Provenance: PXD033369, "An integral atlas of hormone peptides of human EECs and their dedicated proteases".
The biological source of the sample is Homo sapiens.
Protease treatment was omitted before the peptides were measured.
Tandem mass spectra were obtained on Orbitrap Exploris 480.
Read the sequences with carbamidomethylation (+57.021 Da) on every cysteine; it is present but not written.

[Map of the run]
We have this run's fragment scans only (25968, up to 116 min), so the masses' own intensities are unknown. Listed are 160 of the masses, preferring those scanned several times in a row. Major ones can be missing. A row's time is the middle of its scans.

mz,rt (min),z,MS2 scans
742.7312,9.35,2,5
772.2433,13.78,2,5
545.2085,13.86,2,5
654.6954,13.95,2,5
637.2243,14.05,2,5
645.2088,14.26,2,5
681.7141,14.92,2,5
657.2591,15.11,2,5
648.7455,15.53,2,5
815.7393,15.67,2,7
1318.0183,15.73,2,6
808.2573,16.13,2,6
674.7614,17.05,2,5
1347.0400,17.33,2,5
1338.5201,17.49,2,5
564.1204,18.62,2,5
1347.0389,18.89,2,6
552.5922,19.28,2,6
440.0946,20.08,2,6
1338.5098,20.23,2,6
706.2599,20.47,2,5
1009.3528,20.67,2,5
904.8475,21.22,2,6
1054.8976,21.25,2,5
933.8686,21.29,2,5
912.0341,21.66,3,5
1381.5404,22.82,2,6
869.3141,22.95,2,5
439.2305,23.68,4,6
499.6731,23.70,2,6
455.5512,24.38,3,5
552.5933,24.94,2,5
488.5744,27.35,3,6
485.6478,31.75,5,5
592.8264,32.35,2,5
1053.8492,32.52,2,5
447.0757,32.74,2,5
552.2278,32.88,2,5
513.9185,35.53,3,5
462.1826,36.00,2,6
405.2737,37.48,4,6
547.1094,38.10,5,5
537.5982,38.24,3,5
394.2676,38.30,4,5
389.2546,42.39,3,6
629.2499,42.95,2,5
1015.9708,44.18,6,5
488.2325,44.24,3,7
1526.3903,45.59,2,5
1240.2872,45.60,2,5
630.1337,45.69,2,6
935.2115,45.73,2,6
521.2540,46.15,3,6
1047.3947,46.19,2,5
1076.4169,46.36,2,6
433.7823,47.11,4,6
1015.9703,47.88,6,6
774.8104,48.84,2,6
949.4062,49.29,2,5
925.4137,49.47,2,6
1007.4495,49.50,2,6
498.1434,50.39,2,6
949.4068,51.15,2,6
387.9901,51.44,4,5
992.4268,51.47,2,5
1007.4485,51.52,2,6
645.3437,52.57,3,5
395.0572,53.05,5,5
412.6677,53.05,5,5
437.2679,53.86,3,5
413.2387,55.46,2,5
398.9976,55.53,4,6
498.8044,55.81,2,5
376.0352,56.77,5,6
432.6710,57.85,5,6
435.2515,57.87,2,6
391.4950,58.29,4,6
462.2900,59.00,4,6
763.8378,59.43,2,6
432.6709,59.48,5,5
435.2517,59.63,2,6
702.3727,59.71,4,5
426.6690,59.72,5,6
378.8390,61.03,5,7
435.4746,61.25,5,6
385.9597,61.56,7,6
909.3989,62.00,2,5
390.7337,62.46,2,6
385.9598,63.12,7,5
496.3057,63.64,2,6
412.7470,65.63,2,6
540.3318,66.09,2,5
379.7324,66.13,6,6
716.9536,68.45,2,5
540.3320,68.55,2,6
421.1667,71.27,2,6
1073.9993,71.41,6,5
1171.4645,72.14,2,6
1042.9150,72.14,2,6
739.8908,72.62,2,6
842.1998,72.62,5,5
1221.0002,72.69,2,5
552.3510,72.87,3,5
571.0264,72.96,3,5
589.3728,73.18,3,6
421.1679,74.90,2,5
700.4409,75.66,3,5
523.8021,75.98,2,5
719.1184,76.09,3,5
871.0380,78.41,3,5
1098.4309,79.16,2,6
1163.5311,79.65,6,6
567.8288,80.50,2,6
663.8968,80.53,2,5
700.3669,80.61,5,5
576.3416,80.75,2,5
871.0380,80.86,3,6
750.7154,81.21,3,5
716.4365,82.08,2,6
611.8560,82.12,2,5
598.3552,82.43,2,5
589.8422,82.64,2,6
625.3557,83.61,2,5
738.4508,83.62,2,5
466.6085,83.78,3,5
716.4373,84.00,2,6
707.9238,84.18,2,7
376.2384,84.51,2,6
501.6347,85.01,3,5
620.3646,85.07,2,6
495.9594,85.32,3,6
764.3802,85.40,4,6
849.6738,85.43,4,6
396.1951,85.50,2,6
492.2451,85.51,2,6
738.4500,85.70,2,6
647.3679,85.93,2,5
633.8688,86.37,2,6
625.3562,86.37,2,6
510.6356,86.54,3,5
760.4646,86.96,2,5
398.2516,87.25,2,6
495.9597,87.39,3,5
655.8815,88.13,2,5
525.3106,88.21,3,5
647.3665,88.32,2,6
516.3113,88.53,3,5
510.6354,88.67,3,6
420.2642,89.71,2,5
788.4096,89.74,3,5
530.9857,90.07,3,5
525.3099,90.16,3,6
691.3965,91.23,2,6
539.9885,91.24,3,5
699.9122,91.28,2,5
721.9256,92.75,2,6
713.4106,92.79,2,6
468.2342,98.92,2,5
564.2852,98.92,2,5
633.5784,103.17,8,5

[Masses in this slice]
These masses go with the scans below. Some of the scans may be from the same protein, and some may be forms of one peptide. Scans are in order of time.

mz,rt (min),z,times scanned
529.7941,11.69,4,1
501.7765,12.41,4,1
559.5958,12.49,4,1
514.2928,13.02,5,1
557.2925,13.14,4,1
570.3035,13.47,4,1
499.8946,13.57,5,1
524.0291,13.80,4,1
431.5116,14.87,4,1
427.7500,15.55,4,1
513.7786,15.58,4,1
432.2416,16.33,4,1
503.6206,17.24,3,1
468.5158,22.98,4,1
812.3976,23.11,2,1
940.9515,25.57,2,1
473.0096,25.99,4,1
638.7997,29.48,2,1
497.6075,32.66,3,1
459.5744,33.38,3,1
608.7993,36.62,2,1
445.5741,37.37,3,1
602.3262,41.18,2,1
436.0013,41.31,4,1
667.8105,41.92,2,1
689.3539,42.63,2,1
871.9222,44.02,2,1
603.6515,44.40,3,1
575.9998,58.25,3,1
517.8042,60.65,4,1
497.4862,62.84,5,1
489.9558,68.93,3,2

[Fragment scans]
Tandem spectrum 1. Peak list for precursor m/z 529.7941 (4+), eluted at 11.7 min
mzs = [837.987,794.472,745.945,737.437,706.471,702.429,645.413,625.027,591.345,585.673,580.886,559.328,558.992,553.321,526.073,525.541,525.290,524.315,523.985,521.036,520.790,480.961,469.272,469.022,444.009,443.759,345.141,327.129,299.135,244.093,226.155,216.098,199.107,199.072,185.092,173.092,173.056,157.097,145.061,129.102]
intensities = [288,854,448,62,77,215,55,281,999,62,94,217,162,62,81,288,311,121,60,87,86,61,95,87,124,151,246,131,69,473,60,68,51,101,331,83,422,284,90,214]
Sequence: DGATPSPSNETPKKKKKRF
Conf.: firm
Other candidates: none found
Labelled peaks: 706.471 y5 | 580.886 y9++ | 645.413 y10++ | 702.429 y11++ | 745.945 y12++ | 794.472 y13++ | 837.987 y14++ | 558.992 y14+++ | 591.345 y15+++ | 625.027 y16+++ | 469.022 y16++++ | 173.056 b2 | 244.093 b3 | 345.141 b4 | 737.437 y12-NH3++ | 327.129 b4-H2O | 145.061 a2 | 216.098 a3 | 525.290 precursor-H2O++++ | 525.541 precursor-NH3++++ | 157.097 internal PS-CO | 173.092 internal AT | 185.092 internal PS | 199.107 internal TP | 226.155 internal PK | 299.135 internal PSN | 469.272 y16++++ isotope | 559.328 y14+++ isotope

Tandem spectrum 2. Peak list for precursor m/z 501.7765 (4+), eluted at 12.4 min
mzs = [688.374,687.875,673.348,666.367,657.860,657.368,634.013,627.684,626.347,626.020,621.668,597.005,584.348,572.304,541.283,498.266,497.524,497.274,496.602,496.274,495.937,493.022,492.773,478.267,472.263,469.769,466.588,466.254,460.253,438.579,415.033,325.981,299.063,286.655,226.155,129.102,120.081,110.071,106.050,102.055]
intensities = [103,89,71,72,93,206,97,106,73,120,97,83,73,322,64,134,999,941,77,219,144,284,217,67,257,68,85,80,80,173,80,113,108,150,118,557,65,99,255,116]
Sequence: ESFKKQEKTPKTPKGPSS
Conf.: tentative
Other candidates: none found
Labelled peaks: 106.050 y1 | 572.304 y6 | 286.655 y6++ | 673.348 y7 | 666.367 b11++ | 478.267 b12+++ | 657.368 b11-H2O++ | 657.860 b11-NH3++ | 102.055 a1 | 497.274 precursor-H2O++++ | 497.524 precursor-NH3++++ | 226.155 internal PK | 120.081 imm F

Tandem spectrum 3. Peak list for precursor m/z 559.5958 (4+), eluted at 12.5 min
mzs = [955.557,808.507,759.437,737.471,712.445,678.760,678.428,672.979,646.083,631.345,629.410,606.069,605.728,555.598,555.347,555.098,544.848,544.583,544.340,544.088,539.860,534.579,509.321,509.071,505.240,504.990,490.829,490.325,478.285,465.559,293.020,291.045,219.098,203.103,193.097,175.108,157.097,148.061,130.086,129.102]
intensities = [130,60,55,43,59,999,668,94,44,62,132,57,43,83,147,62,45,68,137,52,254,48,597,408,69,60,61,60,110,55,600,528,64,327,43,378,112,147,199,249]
Sequence: TTPAKGKKAAKVVPVKAKNVAE
Conf.: good
Other candidates: none found
Labelled peaks: 148.061 y1 | 219.098 y2 | 631.345 y6 | 759.437 y7 | 955.557 y9 | 478.285 y9++ | 712.445 y14++ | 646.083 y19+++ | 678.428 y20+++ | 509.071 y20++++ | 203.103 b2 | 175.108 a2 | 555.098 precursor-H2O++++ | 555.347 precursor-NH3++++ | 509.321 y20++++ isotope | 555.598 precursor-NH3++++ isotope | 678.760 y20+++ isotope

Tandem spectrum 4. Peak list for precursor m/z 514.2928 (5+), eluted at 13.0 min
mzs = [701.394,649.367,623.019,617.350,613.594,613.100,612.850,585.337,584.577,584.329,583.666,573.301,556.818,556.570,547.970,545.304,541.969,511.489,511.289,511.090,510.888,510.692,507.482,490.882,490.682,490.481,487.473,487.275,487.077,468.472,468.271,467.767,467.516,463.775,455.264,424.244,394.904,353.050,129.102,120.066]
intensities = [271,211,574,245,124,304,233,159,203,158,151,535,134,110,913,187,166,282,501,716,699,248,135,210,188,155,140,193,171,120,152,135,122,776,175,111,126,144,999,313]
Sequence: RDTTVKPGAKKDTKDSRPKLPQT
Conf.: good
Other candidates: none found
Labelled peaks: 120.066 y1 | 463.775 y8++ | 585.337 y10++ | 424.244 y11+++ | 623.019 y17+++ | 573.301 b5 | 701.394 b6 | 394.904 b11+++ | 649.367 b12++ | 547.970 b15+++ | 455.264 y8-NH3++ | 545.304 a5 | 510.692 precursor-H2O^5 | 510.888 precursor-NH3^5 | 511.090 precursor-NH3^5 isotope | 511.289 precursor-NH3^5 2nd isotope | 511.489 precursor-NH3^5 3rd isotope

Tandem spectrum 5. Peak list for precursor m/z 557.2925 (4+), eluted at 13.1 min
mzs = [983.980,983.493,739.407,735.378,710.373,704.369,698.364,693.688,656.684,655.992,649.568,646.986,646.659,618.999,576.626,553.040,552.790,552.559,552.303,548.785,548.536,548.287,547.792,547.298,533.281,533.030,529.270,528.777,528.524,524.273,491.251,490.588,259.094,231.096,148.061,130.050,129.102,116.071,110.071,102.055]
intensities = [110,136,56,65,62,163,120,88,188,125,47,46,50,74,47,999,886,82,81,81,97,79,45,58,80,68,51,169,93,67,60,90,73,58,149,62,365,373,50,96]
Sequence: EEIKKEPEKPIDREKTCP
Conf.: good
Other candidates: none found
Labelled peaks: 116.071 y1 | 735.378 y12++ | 490.588 y12+++ | 618.999 y15+++ | 259.094 b2 | 704.369 b17+++ | 739.407 b6-H2O | 547.298 b9-H2O++ | 547.792 b9-NH3++ | 710.373 b12-NH3++ | 102.055 a1 | 231.096 a2 | 552.790 precursor-H2O++++ | 553.040 precursor-NH3++++

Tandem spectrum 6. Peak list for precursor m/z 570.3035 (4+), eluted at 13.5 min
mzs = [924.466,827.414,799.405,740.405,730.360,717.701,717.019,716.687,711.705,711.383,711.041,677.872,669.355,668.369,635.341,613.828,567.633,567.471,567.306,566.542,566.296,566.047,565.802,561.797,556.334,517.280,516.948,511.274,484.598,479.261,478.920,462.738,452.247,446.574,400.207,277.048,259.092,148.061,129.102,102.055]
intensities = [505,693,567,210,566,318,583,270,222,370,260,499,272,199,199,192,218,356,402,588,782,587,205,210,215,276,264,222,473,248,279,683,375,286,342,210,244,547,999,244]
Sequence: KAGKNQGDPKKMAPPPKEVEE
Conf.: good
Other candidates: none found
Labelled peaks: 148.061 y1 | 730.360 y6 | 827.414 y7 | 924.466 y8 | 462.738 y8++ | 799.405 b8 | 400.207 b8++ | 677.872 b13++ | 452.247 b13+++ | 484.598 b14+++ | 516.948 b15+++ | 259.092 y2-H2O | 669.355 b13-NH3++ | 565.802 precursor-H2O++++ | 566.047 precursor-NH3++++ | 102.055 imm E | 517.280 b15+++ isotope | 566.296 precursor-NH3++++ isotope | 566.542 precursor-NH3++++ 2nd isotope

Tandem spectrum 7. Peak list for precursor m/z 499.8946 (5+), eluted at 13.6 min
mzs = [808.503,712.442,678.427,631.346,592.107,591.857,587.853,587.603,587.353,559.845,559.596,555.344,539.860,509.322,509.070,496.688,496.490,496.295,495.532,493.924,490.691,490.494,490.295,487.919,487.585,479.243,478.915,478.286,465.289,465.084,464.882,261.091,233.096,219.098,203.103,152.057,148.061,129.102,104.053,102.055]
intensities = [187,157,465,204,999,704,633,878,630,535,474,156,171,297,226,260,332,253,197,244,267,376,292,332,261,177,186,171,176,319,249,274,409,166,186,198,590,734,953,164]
Relative to scan 3, the neutral mass is about 260.08 Da heavier. The peaks in common include that scan's y1, y2, y6, y9++, y14++ and y20+++.
Sequence: METTPAKGKKAAKVVPVKAKNVAE
Conf.: good
Other candidates: none found
Labelled peaks: 148.061 y1 | 219.098 y2 | 631.346 y6 | 478.286 y9++ | 712.442 y14++ | 678.427 y20+++ | 261.091 b2 | 233.096 a2 | 496.295 precursor-H2O^5 | 496.490 precursor-NH3^5 | 102.055 imm E | 104.053 imm M | 496.688 precursor-NH3^5 isotope

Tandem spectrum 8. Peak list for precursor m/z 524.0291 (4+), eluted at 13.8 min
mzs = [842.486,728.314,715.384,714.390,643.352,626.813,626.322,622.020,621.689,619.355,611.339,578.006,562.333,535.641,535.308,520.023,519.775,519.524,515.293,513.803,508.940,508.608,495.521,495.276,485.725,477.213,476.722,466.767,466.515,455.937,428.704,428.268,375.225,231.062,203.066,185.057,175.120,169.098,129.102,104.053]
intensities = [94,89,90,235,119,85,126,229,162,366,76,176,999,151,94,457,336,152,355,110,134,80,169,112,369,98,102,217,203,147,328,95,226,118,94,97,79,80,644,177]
Sequence: DDMKTHKNPALKAQSGPVR
Conf.: firm
Other candidates: none found
Labelled peaks: 175.120 y1 | 515.293 y5 | 643.352 y6 | 714.390 y7 | 842.486 y8 | 513.803 y10++ | 562.333 y11++ | 375.225 y11+++ | 619.355 y12++ | 455.937 y13+++ | 535.308 y15+++ | 578.006 y16+++ | 621.689 y17+++ | 466.515 y17++++ | 495.276 y18++++ | 231.062 b2 | 428.704 b7++ | 485.725 b8++ | 476.722 b8-H2O++ | 477.213 b8-NH3++ | 203.066 a2 | 519.524 precursor-H2O++++ | 519.775 precursor-NH3++++ | 169.098 internal PA | 104.053 imm M | 466.767 y17++++ isotope | 520.023 precursor-NH3++++ isotope | 535.641 y15+++ isotope | 622.020 y17+++ isotope

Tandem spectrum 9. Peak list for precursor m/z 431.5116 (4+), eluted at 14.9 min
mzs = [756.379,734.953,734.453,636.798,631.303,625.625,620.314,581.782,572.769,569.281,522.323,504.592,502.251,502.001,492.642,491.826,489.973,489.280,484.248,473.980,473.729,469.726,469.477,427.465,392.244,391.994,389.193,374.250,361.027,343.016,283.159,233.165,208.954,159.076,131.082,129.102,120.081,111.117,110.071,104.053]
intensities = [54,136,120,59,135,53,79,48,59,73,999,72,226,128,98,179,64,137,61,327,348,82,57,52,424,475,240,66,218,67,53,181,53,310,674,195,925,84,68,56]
Sequence: SAPGGGSKVPQKKVKLAA
Conf.: tentative
Other candidates: none found
Labelled peaks: 491.826 y9++ | 734.453 y15++ | 489.973 y15+++ | 522.323 y16+++ | 391.994 y16++++ | 159.076 b2 | 131.082 a2 | 484.248 internal PGGGSK | 392.244 y16++++ isotope | 734.953 y15++ isotope

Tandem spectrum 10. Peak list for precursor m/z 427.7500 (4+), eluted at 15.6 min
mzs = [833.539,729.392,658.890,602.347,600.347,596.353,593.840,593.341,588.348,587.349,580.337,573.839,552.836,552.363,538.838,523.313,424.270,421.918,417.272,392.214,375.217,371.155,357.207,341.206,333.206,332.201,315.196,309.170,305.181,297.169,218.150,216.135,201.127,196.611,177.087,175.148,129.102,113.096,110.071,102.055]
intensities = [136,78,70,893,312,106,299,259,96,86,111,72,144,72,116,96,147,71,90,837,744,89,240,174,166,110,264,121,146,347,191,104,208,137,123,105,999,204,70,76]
Sequence: KVLKQVHPDTGISSKA
Conf.: good
Other candidates: none found
Labelled peaks: 218.150 y2 | 305.181 y3 | 392.214 y4 | 196.611 y4++ | 833.539 b7 | 417.272 b7++ | 523.313 b9++ | 573.839 b10++ | 602.347 b11++ | 658.890 b12++ | 201.127 y2-NH3 | 593.341 b11-H2O++ | 593.840 b11-NH3++ | 216.135 internal SK | 371.155 internal PDTG | 110.071 imm H
Likely interfering peptide: ARPVKEPRGLSA (3+), giving 177.087 y2 | 424.270 b4 | 552.363 b5 | 600.347 y6 | 729.392 y7

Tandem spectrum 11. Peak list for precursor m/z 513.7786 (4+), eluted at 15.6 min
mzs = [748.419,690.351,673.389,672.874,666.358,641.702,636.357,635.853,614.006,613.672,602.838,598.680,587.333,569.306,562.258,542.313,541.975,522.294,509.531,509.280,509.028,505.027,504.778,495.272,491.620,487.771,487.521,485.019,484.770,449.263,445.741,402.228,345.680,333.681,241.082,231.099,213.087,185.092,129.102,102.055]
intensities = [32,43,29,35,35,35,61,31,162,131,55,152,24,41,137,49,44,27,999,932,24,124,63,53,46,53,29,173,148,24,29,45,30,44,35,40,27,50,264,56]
Sequence: EEGLKYKSKVSLKGNRES
Conf.: good
Other candidates: none found
Labelled peaks: 562.258 y5 | 690.351 y6 | 345.680 y6++ | 402.228 y7++ | 445.741 y8++ | 495.272 y9++ | 602.838 y11++ | 748.419 y13++ | 541.975 y14+++ | 598.680 y16+++ | 449.263 y16++++ | 641.702 y17+++ | 241.082 b2-H2O | 672.874 b12-H2O++ | 102.055 a1 | 231.099 a2 | 509.280 precursor-H2O++++ | 509.531 precursor-NH3++++ | 542.313 y14+++ isotope

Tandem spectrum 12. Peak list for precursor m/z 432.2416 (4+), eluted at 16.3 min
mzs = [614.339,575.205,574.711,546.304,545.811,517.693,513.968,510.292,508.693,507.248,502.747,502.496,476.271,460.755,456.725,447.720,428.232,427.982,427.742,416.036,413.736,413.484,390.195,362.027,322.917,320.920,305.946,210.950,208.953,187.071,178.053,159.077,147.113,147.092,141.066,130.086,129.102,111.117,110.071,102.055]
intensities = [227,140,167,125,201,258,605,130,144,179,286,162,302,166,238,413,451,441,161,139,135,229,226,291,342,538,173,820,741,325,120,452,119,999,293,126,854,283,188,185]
Sequence: GELAKHAVSEGTKAVTK
Conf.: good
Other candidates: none found
Labelled peaks: 147.113 y1 | 460.755 y9++ | 510.292 y10++ | 545.811 y11++ | 614.339 y12++ | 476.271 y14+++ | 513.968 y15+++ | 187.071 b2 | 129.102 y1-H2O | 130.086 y1-NH3 | 159.077 a2 | 427.742 precursor-H2O++++ | 427.982 precursor-NH3++++ | 102.055 imm E | 110.071 imm H | 428.232 precursor-NH3++++ isotope

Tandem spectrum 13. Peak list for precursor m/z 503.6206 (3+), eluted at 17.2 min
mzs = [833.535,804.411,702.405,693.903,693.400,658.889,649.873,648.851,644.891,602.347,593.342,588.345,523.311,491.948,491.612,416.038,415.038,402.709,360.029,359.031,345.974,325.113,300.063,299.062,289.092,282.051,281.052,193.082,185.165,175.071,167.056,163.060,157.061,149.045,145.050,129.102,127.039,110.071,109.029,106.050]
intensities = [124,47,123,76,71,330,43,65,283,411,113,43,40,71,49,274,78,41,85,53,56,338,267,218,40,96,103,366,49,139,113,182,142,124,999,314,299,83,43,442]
Against scan 10, this peptide measures about 199.13 Da lighter. Shared peaks include that scan's b7, b9++, b11++ and b12++. Shifted by that mass: that scan's y3 to 106.050 (y1 here), y4 to 193.082 (y2 here).
Sequence: KVLKQVHPDTGISS
Conf.: good
Other candidates: none found
Labelled peaks: 106.050 y1 | 193.082 y2 | 833.535 b7 | 523.311 b9++ | 602.347 b11++ | 658.889 b12++ | 702.405 b13++ | 175.071 y2-H2O | 593.342 b11-H2O++ | 693.400 b13-H2O++ | 110.071 imm H | 693.903 b13-H2O++ isotope

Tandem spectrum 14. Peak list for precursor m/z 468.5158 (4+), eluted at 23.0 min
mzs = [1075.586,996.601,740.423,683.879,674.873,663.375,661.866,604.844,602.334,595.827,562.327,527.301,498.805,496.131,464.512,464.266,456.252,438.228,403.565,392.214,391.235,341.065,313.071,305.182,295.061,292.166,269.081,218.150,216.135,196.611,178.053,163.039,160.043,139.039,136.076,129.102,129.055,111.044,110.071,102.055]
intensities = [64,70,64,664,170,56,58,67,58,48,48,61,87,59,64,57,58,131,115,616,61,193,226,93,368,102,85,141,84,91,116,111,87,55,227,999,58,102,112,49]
Compared with scan 10, the neutral mass is about 163.06 Da heavier. The peaks in common include that scan's y2, y3, y4 and y4++. Moved by the same mass, divided by the ion's charge: that scan's b7 to 996.601 (b8 here), b7++ to 498.805 (b8++ here), b9++ to 604.844 (b10++ here), b11++ to 683.879 (b12++ here), b12++ to 740.423 (b13++ here).
Sequence: YKVLKQVHPDTGISSKA
Conf.: firm
Other candidates: none found
Labelled peaks: 218.150 y2 | 305.182 y3 | 392.214 y4 | 196.611 y4++ | 663.375 y7 | 438.228 y9++ | 527.301 y15+++ | 292.166 b2 | 391.235 b3 | 996.601 b8 | 498.805 b8++ | 604.844 b10++ | 403.565 b10+++ | 683.879 b12++ | 456.252 b12+++ | 740.423 b13++ | 674.873 b12-H2O++ | 216.135 internal SK | 110.071 imm H | 136.076 imm Y

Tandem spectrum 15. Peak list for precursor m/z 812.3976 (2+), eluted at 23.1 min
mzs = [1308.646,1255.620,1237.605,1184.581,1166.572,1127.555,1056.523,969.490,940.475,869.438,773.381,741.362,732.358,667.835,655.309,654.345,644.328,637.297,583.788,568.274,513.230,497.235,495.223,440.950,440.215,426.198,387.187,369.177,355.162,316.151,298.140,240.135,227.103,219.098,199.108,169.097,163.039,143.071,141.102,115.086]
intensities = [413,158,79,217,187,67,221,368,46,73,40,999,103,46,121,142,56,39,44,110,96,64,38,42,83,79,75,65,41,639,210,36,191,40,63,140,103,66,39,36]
Sequence: AAPEAGASPVEKEAPAE
Conf.: firm
Other candidates: none found
Labelled peaks: 219.098 y2 | 316.151 y3 | 387.187 y4 | 644.328 y6 | 969.490 y9 | 1056.523 y10 | 1127.555 y11 | 1184.581 y12 | 1255.620 y13 | 741.362 y15++ | 240.135 b3 | 369.177 b4 | 440.215 b5 | 497.235 b6 | 568.274 b7 | 655.309 b8 | 1237.605 b13 | 1308.646 b14 | 298.140 y3-H2O | 1166.572 y12-H2O | 583.788 y12-H2O++ | 732.358 y15-H2O++ | 637.297 b8-H2O | 115.086 a2 | 141.102 internal AP-CO | 169.097 internal AP | 199.108 internal PE-CO | 227.103 internal PE | 355.162 internal PEAG | 426.198 internal PEAGA | 513.230 internal PEAGAS | 654.345 internal PVEKEA

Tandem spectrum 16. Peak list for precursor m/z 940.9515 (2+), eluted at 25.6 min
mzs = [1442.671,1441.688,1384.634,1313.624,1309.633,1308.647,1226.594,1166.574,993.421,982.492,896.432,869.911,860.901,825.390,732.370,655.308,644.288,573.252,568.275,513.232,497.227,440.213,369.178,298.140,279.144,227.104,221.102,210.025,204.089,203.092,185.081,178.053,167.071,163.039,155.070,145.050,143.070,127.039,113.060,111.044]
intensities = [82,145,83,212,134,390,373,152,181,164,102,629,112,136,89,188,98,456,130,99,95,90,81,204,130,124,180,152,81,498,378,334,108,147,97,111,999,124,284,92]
Compared with scan 15, the neutral mass is about 257.11 Da heavier. The peaks in common include that scan's b4, b5, b7, b8 and b14. Shifted by that mass: scan 15's y3 to 573.252 (y6 here), y4 to 644.288 (y7 here), y9 to 1226.594 (y12 here), y10 to 1313.624 (y13 here), y12 to 1441.688 (y15 here).
Sequence: AAPEAGASPVEKEAPAEGEA
Conf.: good
Other candidates: none found
Labelled peaks: 573.252 y6 | 644.288 y7 | 1226.594 y12 | 1313.624 y13 | 1441.688 y15 | 869.911 y18++ | 369.178 b4 | 440.213 b5 | 568.275 b7 | 655.308 b8 | 1308.647 b14 | 896.432 b19++ | 860.901 y18-H2O++ | 298.140 internal APE | 513.232 internal PEAGAS

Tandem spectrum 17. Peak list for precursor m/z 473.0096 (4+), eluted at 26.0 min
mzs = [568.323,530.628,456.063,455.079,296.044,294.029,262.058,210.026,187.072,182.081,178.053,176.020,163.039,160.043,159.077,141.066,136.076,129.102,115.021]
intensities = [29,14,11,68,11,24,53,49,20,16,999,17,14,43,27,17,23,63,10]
Against scan 12, the neutral mass is about 163.07 Da heavier. Shared peaks include that scan's b2. Shifted by that mass, divided by the ion's charge: scan 12's y14+++ to 530.628 (y15+++ here), y15+++ to 568.323 (y16+++ here).
Sequence: GELAKHAVSEGTKAVTKY
Conf.: tentative
Other candidates: none found
Labelled peaks: 182.081 y1 | 530.628 y15+++ | 568.323 y16+++ | 187.072 b2 | 159.077 a2 | 136.076 imm Y

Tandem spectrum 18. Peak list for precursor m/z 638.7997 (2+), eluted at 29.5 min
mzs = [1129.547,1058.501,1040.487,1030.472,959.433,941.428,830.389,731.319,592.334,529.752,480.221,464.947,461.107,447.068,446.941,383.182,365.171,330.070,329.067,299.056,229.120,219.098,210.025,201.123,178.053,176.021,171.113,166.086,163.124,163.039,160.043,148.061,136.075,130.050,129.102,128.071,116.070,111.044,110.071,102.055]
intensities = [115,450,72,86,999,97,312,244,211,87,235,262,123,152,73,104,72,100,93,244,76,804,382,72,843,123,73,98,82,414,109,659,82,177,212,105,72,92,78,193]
Sequence: DGSEDKVVEVAE
Conf.: good
Other candidates: none found
Labelled peaks: 148.061 y1 | 219.098 y2 | 731.319 b7 | 830.389 b8 | 959.433 b9 | 480.221 b9++ | 1058.501 b10 | 529.752 b10++ | 1129.547 b11 | 130.050 y1-H2O | 941.428 b9-H2O | 1040.487 b10-H2O | 171.113 internal VA | 201.123 internal VE-CO | 229.120 internal VE | 102.055 imm E

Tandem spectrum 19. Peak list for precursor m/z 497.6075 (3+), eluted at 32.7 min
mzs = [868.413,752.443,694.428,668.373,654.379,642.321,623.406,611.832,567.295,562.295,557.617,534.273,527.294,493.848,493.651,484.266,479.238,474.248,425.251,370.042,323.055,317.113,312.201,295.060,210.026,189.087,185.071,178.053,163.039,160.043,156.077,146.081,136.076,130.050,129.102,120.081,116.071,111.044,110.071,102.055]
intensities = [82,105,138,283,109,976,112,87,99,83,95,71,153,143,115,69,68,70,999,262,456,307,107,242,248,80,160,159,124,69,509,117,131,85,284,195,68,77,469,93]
Sequence: RLAADDPEVRVLH
Conf.: firm
Other candidates: none found
Labelled peaks: 156.077 y1 | 623.406 y5 | 312.201 y5++ | 752.443 y6 | 425.251 y7++ | 527.294 b5 | 642.321 b6 | 868.413 b8 | 562.295 b10++ | 611.832 b11++ | 668.373 b12++ | 474.248 y8-NH3++ | 694.428 internal PEVRVL | 102.055 imm E | 110.071 imm H

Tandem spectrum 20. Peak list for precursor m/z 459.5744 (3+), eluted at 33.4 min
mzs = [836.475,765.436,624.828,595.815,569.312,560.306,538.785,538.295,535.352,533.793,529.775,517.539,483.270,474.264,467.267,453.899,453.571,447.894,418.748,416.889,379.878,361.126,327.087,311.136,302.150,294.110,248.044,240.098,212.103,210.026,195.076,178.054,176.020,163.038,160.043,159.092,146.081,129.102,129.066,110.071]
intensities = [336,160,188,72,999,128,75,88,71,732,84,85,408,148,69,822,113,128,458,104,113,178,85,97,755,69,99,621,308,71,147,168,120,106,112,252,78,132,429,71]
Sequence: QEPPISRSAKYT
Conf.: speculative
Other candidates: QEPGGLVVPPTDAP, speculative
Labelled peaks for the leading candidate: 560.306 y10++ | 624.828 y11++ | 416.889 y11+++ | 240.098 b2-H2O | 453.571 precursor-H2O+++ | 453.899 precursor-NH3+++

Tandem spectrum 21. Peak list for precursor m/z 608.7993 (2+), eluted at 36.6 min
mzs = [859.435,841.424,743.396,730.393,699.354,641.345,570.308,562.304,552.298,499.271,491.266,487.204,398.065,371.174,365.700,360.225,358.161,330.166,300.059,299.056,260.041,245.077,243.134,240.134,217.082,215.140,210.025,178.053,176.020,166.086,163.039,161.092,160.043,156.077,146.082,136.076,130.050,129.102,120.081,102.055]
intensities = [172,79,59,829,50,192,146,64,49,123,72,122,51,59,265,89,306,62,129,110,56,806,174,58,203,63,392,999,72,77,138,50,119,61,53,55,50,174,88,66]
Sequence: DEIEPAAMKAAA
Conf.: firm
Other candidates: none found
Labelled peaks: 161.092 y2 | 360.225 y4 | 491.266 y5 | 562.304 y6 | 730.393 y8 | 365.700 y8++ | 859.435 y9 | 245.077 b2 | 358.161 b3 | 487.204 b4 | 841.424 y9-H2O | 217.082 a2 | 330.166 a3 | 215.140 internal EI-CO | 240.134 internal PAA | 243.134 internal EI | 371.174 internal PAAM | 499.271 internal PAAMK | 570.308 internal PAAMKA | 102.055 imm E

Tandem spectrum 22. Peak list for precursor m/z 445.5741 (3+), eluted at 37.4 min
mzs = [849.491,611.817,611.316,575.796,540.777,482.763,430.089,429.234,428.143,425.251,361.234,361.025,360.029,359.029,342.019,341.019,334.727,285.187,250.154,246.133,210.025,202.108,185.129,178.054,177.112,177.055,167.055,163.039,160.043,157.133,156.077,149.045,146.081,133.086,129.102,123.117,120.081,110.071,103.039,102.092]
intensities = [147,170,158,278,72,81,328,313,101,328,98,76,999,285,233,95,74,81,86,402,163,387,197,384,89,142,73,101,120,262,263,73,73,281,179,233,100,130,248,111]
Sequence: LAADDPEVRVLH
Conf.: good
Other candidates: none found
Labelled peaks: 156.077 y1 | 849.491 y7 | 425.251 y7++ | 482.763 y8++ | 575.796 y10++ | 611.316 y11++ | 185.129 b2 | 157.133 a2 | 110.071 imm H | 611.817 y11++ isotope

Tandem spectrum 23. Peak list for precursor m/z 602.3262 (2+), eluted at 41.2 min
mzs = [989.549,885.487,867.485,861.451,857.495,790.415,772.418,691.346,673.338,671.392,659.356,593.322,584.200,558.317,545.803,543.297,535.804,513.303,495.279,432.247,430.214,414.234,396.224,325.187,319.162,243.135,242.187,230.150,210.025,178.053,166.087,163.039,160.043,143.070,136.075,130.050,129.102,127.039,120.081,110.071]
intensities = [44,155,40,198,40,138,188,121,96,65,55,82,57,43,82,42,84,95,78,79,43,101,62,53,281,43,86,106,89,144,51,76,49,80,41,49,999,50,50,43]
Sequence: (ac)-ATKAVCVLKGD
Conf.: firm
Other candidates: none found
Labelled peaks: 319.162 y3 | 432.247 y4 | 691.346 y6 | 790.415 y7 | 861.451 y8 | 989.549 y9 | 495.279 y9++ | 545.803 y10++ | 414.234 b4 | 513.303 b5 | 673.338 b6 | 885.487 b8 | 535.804 b10++ | 325.187 b3-H2O | 396.224 b4-H2O | 867.485 b8-H2O | 857.495 a8 | 593.322 precursor-H2O++ | 230.150 internal TK | 242.187 internal LK | 430.214 internal AVCV

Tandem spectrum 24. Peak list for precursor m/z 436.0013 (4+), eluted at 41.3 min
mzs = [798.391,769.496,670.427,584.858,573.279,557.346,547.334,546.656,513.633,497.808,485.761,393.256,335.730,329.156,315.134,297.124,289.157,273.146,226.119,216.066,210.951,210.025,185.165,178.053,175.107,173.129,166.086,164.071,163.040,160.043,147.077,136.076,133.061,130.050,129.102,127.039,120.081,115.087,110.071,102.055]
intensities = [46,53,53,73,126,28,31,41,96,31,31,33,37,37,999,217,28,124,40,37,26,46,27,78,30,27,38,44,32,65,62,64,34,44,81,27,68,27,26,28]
Sequence: DGRPFPQVIKSKGGVVG
Conf.: good
Other candidates: none found
Labelled peaks: 175.107 y2 | 584.858 y12++ | 329.156 b3 | 573.279 b5 | 798.391 b7 | 120.081 imm F

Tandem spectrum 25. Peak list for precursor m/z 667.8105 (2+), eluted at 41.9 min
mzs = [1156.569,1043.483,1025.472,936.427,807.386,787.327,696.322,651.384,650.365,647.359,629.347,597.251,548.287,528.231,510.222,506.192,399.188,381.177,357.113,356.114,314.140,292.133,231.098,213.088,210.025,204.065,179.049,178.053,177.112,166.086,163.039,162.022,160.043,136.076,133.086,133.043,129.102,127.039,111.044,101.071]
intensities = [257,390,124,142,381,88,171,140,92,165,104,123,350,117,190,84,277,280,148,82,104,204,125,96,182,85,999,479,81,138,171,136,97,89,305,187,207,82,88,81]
Sequence: (pyro)-QSVTECVKQIC
Conf.: firm
Other candidates: none found
Labelled peaks: 179.049 y1 | 292.133 y2 | 548.287 y4 | 647.359 y5 | 807.386 y6 | 936.427 y7 | 399.188 b4 | 528.231 b5 | 787.327 b7 | 1043.483 b9 | 1156.569 b10 | 381.177 b4-H2O | 510.222 b5-H2O | 1025.472 b9-H2O | 213.088 internal TE-H2O | 231.098 internal TE | 101.071 imm Q | 133.043 imm C(cam)

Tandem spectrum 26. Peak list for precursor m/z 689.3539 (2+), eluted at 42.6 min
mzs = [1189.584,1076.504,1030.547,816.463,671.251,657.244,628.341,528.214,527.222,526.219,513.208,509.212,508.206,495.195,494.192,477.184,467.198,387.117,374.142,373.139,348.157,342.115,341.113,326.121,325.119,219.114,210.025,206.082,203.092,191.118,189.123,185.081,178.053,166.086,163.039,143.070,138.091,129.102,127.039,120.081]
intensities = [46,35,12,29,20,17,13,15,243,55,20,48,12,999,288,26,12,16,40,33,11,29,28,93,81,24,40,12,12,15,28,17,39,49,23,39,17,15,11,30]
Sequence: FAEDVGSNKGAIIG
Conf.: good
Other candidates: none found
Labelled peaks: 189.123 y2 | 816.463 y9 | 1030.547 y11 | 219.114 b2 | 348.157 b3 | 1076.504 b11 | 1189.584 b12 | 191.118 a2 | 120.081 imm F

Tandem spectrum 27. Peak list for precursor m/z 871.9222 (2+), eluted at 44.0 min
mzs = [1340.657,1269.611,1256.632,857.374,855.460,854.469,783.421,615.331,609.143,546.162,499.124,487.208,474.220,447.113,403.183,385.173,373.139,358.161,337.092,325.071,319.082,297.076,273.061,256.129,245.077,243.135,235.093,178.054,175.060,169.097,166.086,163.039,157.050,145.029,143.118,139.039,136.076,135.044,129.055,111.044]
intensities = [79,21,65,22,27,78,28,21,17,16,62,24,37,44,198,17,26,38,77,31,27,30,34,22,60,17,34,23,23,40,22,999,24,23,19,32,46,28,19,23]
Relative to scan 21, the neutral mass is about 526.25 Da heavier. Recurring here: that scan's b2, b3 and b4. Moved by the same mass: scan 21's y8 to 1256.632 (y14 here).
Sequence: DEIEPAAMKAAAAAPASE
Conf.: good
Other candidates: none found
Labelled peaks: 235.093 y2 | 403.183 y4 | 474.220 y5 | 1256.632 y14 | 245.077 b2 | 358.161 b3 | 487.208 b4 | 857.374 b8 | 1269.611 b13 | 1340.657 b14 | 385.173 y4-H2O | 256.129 internal PAS

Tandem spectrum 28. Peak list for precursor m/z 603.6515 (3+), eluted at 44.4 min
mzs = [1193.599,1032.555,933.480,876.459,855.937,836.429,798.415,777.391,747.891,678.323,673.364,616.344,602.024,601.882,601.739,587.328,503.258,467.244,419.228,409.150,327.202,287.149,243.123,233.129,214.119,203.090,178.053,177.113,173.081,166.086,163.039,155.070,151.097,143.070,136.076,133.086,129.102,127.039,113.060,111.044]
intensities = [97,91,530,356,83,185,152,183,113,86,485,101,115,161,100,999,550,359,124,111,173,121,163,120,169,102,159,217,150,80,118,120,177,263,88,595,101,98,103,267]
Sequence: VNTPEHVVPYGLGSPRS
Conf.: firm
Other candidates: none found
Labelled peaks: 503.258 y5 | 616.344 y6 | 673.364 y7 | 836.429 y8 | 933.480 y9 | 467.244 y9++ | 1032.555 y10 | 747.891 y14++ | 798.415 y15++ | 214.119 b2 | 678.323 b6 | 777.391 b7 | 876.459 b8 | 1193.599 b11 | 136.076 imm Y

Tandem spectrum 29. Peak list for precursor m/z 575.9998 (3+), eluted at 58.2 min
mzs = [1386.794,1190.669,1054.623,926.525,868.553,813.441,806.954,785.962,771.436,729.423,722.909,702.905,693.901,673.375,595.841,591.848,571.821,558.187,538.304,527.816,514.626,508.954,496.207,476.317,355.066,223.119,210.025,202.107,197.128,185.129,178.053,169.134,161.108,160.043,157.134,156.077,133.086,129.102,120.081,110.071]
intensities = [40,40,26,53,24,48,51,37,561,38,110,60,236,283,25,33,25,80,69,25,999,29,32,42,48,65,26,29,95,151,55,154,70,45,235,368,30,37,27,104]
Sequence: LAPVYQKLLERMKH
Conf.: firm
Other candidates: none found
Labelled peaks: 156.077 y1 | 813.441 y6 | 926.525 y7 | 1054.623 y8 | 527.816 y8++ | 591.848 y9++ | 673.375 y10++ | 722.909 y11++ | 771.436 y12++ | 514.626 y12+++ | 806.954 y13++ | 538.304 y13+++ | 185.129 b2 | 785.962 b13++ | 157.134 a2 | 169.134 internal PV-CO | 197.128 internal PV | 110.071 imm H

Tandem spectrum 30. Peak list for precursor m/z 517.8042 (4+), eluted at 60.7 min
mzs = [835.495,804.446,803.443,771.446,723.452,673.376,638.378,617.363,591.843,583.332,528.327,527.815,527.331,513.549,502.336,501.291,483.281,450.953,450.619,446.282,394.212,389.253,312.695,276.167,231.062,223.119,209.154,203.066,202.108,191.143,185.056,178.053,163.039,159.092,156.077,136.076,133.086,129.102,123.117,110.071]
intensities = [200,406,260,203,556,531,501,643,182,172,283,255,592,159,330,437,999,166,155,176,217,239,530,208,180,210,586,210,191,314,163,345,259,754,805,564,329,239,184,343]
Against scan 29, this peptide measures about 342.21 Da heavier. Recurring here: that scan's y1, y8++, y9++ and y10++. Moved by the same mass: that scan's b2 to 527.331 (b5 here).
Sequence: SVRLAPVYQKLLERMKH
Conf.: good
Other candidates: none found
Labelled peaks: 156.077 y1 | 527.815 y8++ | 591.843 y9++ | 673.376 y10++ | 527.331 b5 | 312.695 b6++ | 723.452 b7 | 638.378 b16+++ | 583.332 y9-NH3++ | 513.549 precursor-NH3++++ | 110.071 imm H | 136.076 imm Y

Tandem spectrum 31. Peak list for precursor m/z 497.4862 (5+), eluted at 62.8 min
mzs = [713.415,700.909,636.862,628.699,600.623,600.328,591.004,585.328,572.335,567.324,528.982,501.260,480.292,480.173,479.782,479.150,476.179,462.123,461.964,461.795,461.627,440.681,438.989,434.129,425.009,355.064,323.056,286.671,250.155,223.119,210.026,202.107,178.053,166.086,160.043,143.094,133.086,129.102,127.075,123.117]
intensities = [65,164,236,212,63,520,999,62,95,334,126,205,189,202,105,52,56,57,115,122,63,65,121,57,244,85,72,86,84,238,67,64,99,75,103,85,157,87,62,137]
Sequence: VRMNVLADALKSINNAEKRGKR
Conf.: good
Other candidates: none found
Labelled peaks: 479.782 y8++ | 636.862 y11++ | 700.909 y12++ | 528.982 y14+++ | 567.324 y15+++ | 591.004 y16+++ | 628.699 y17+++ | 501.260 b4 | 600.328 b5 | 713.415 b6 | 572.335 a5

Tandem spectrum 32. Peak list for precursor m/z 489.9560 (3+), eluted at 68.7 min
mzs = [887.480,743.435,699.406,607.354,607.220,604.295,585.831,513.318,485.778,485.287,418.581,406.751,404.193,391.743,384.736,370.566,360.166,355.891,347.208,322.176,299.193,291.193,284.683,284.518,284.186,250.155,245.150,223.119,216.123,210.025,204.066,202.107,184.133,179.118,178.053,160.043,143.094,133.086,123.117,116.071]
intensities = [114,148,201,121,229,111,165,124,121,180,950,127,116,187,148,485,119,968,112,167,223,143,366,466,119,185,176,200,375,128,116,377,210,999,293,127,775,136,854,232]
Sequence: no peptide assigned

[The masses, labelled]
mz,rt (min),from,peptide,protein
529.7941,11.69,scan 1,DGATPSPSNETPKKKKKRF,MARCKS
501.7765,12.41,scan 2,ESFKKQEKTPKTPKGPSS (uncertain),"NPM1, if the peptide is right"
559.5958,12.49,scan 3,TTPAKGKKAAKVVPVKAKNVAE,NCL
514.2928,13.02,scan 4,RDTTVKPGAKKDTKDSRPKLPQT,AGR2
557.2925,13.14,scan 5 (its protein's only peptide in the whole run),EEIKKEPEKPIDREKTCP,SAP18 (rests on one peptide)
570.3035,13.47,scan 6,KAGKNQGDPKKMAPPPKEVEE,NCL
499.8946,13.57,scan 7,METTPAKGKKAAKVVPVKAKNVAE,NCL
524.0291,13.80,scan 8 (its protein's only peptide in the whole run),DDMKTHKNPALKAQSGPVR,CAP1 (rests on one peptide)
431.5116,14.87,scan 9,SAPGGGSKVPQKKVKLAA (uncertain),"NPM1, if the peptide is right"
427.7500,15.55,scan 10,KVLKQVHPDTGISSKA,H2BC4 (or a close relative)
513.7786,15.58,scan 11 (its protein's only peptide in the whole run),EEGLKYKSKVSLKGNRES,BCLAF1 (rests on one peptide)
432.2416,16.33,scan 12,GELAKHAVSEGTKAVTK,H2BC4 (or a close relative)
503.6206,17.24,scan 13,KVLKQVHPDTGISS,H2BC4 (or a close relative)
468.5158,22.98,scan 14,YKVLKQVHPDTGISSKA,H2BC4 (or a close relative)
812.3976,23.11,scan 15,AAPEAGASPVEKEAPAE,MARCKS
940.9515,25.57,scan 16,AAPEAGASPVEKEAPAEGEA,MARCKS
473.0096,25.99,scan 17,GELAKHAVSEGTKAVTKY (uncertain),"H2BC4 (or a close relative), if the peptide is right"
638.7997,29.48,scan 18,DGSEDKVVEVAE,APP
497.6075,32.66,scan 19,RLAADDPEVRVLH,EFNA1
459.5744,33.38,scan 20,QEPPISRSAKYT (only a guess),-
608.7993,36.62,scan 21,DEIEPAAMKAAA,NCL
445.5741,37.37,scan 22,LAADDPEVRVLH,EFNA1
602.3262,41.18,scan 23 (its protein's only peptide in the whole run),(ac)-ATKAVCVLKGD,SOD1 (rests on one peptide)
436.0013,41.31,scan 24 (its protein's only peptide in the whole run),DGRPFPQVIKSKGGVVG,ALDOA (rests on one peptide)
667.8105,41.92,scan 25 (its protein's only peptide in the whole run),(pyro)-QSVTECVKQIC,PCBP1 (rests on one peptide)
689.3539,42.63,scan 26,FAEDVGSNKGAIIG,APP
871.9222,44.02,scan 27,DEIEPAAMKAAAAAPASE,NCL
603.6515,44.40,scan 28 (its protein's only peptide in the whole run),VNTPEHVVPYGLGSPRS,EDN1 (rests on one peptide)
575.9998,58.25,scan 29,LAPVYQKLLERMKH,TGFBI
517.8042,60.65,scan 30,SVRLAPVYQKLLERMKH,TGFBI
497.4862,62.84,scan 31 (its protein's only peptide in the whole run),VRMNVLADALKSINNAEKRGKR,RPS15A (rests on one peptide)
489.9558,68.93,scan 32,unassigned,-

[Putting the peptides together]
- Scans 1, 15 and 16: 3 peptides of Myristoylated alanine-rich C-kinase substrate (MARCKS, P29966). These scans cover residues 94-113 and 140-158 of its 332 residues.
- Scans 3, 6, 7, 21 and 27: 5 peptides of Nucleolin (NCL, P19338). These scans cover residues 6-26, 168-185 and 211-234 of its 710 residues.
- Scans 10, 12, 13 and 14: 4 peptides of Histone H2B type 1-C/E/F/G/I (H2BC4, P62807). These scans cover residues 43-59 and 105-121 of its 126 residues. Each could also come from a close relative. Scan 17 may belong here too.
- Scans 18 and 26: 2 peptides of Amyloid-beta precursor protein (APP, P05067). These scans cover residues 219-230 and 691-704 of its 770 residues.
- Scans 19 and 22: 2 peptides of Ephrin-A1 (EFNA1, P20827). These scans cover residues 165-177 of its 205 residues.
- Scans 29 and 30: 2 peptides of Transforming growth factor-beta-induced protein ig-h3 (TGFBI, Q15582). These scans cover residues 667-683 of its 683 residues.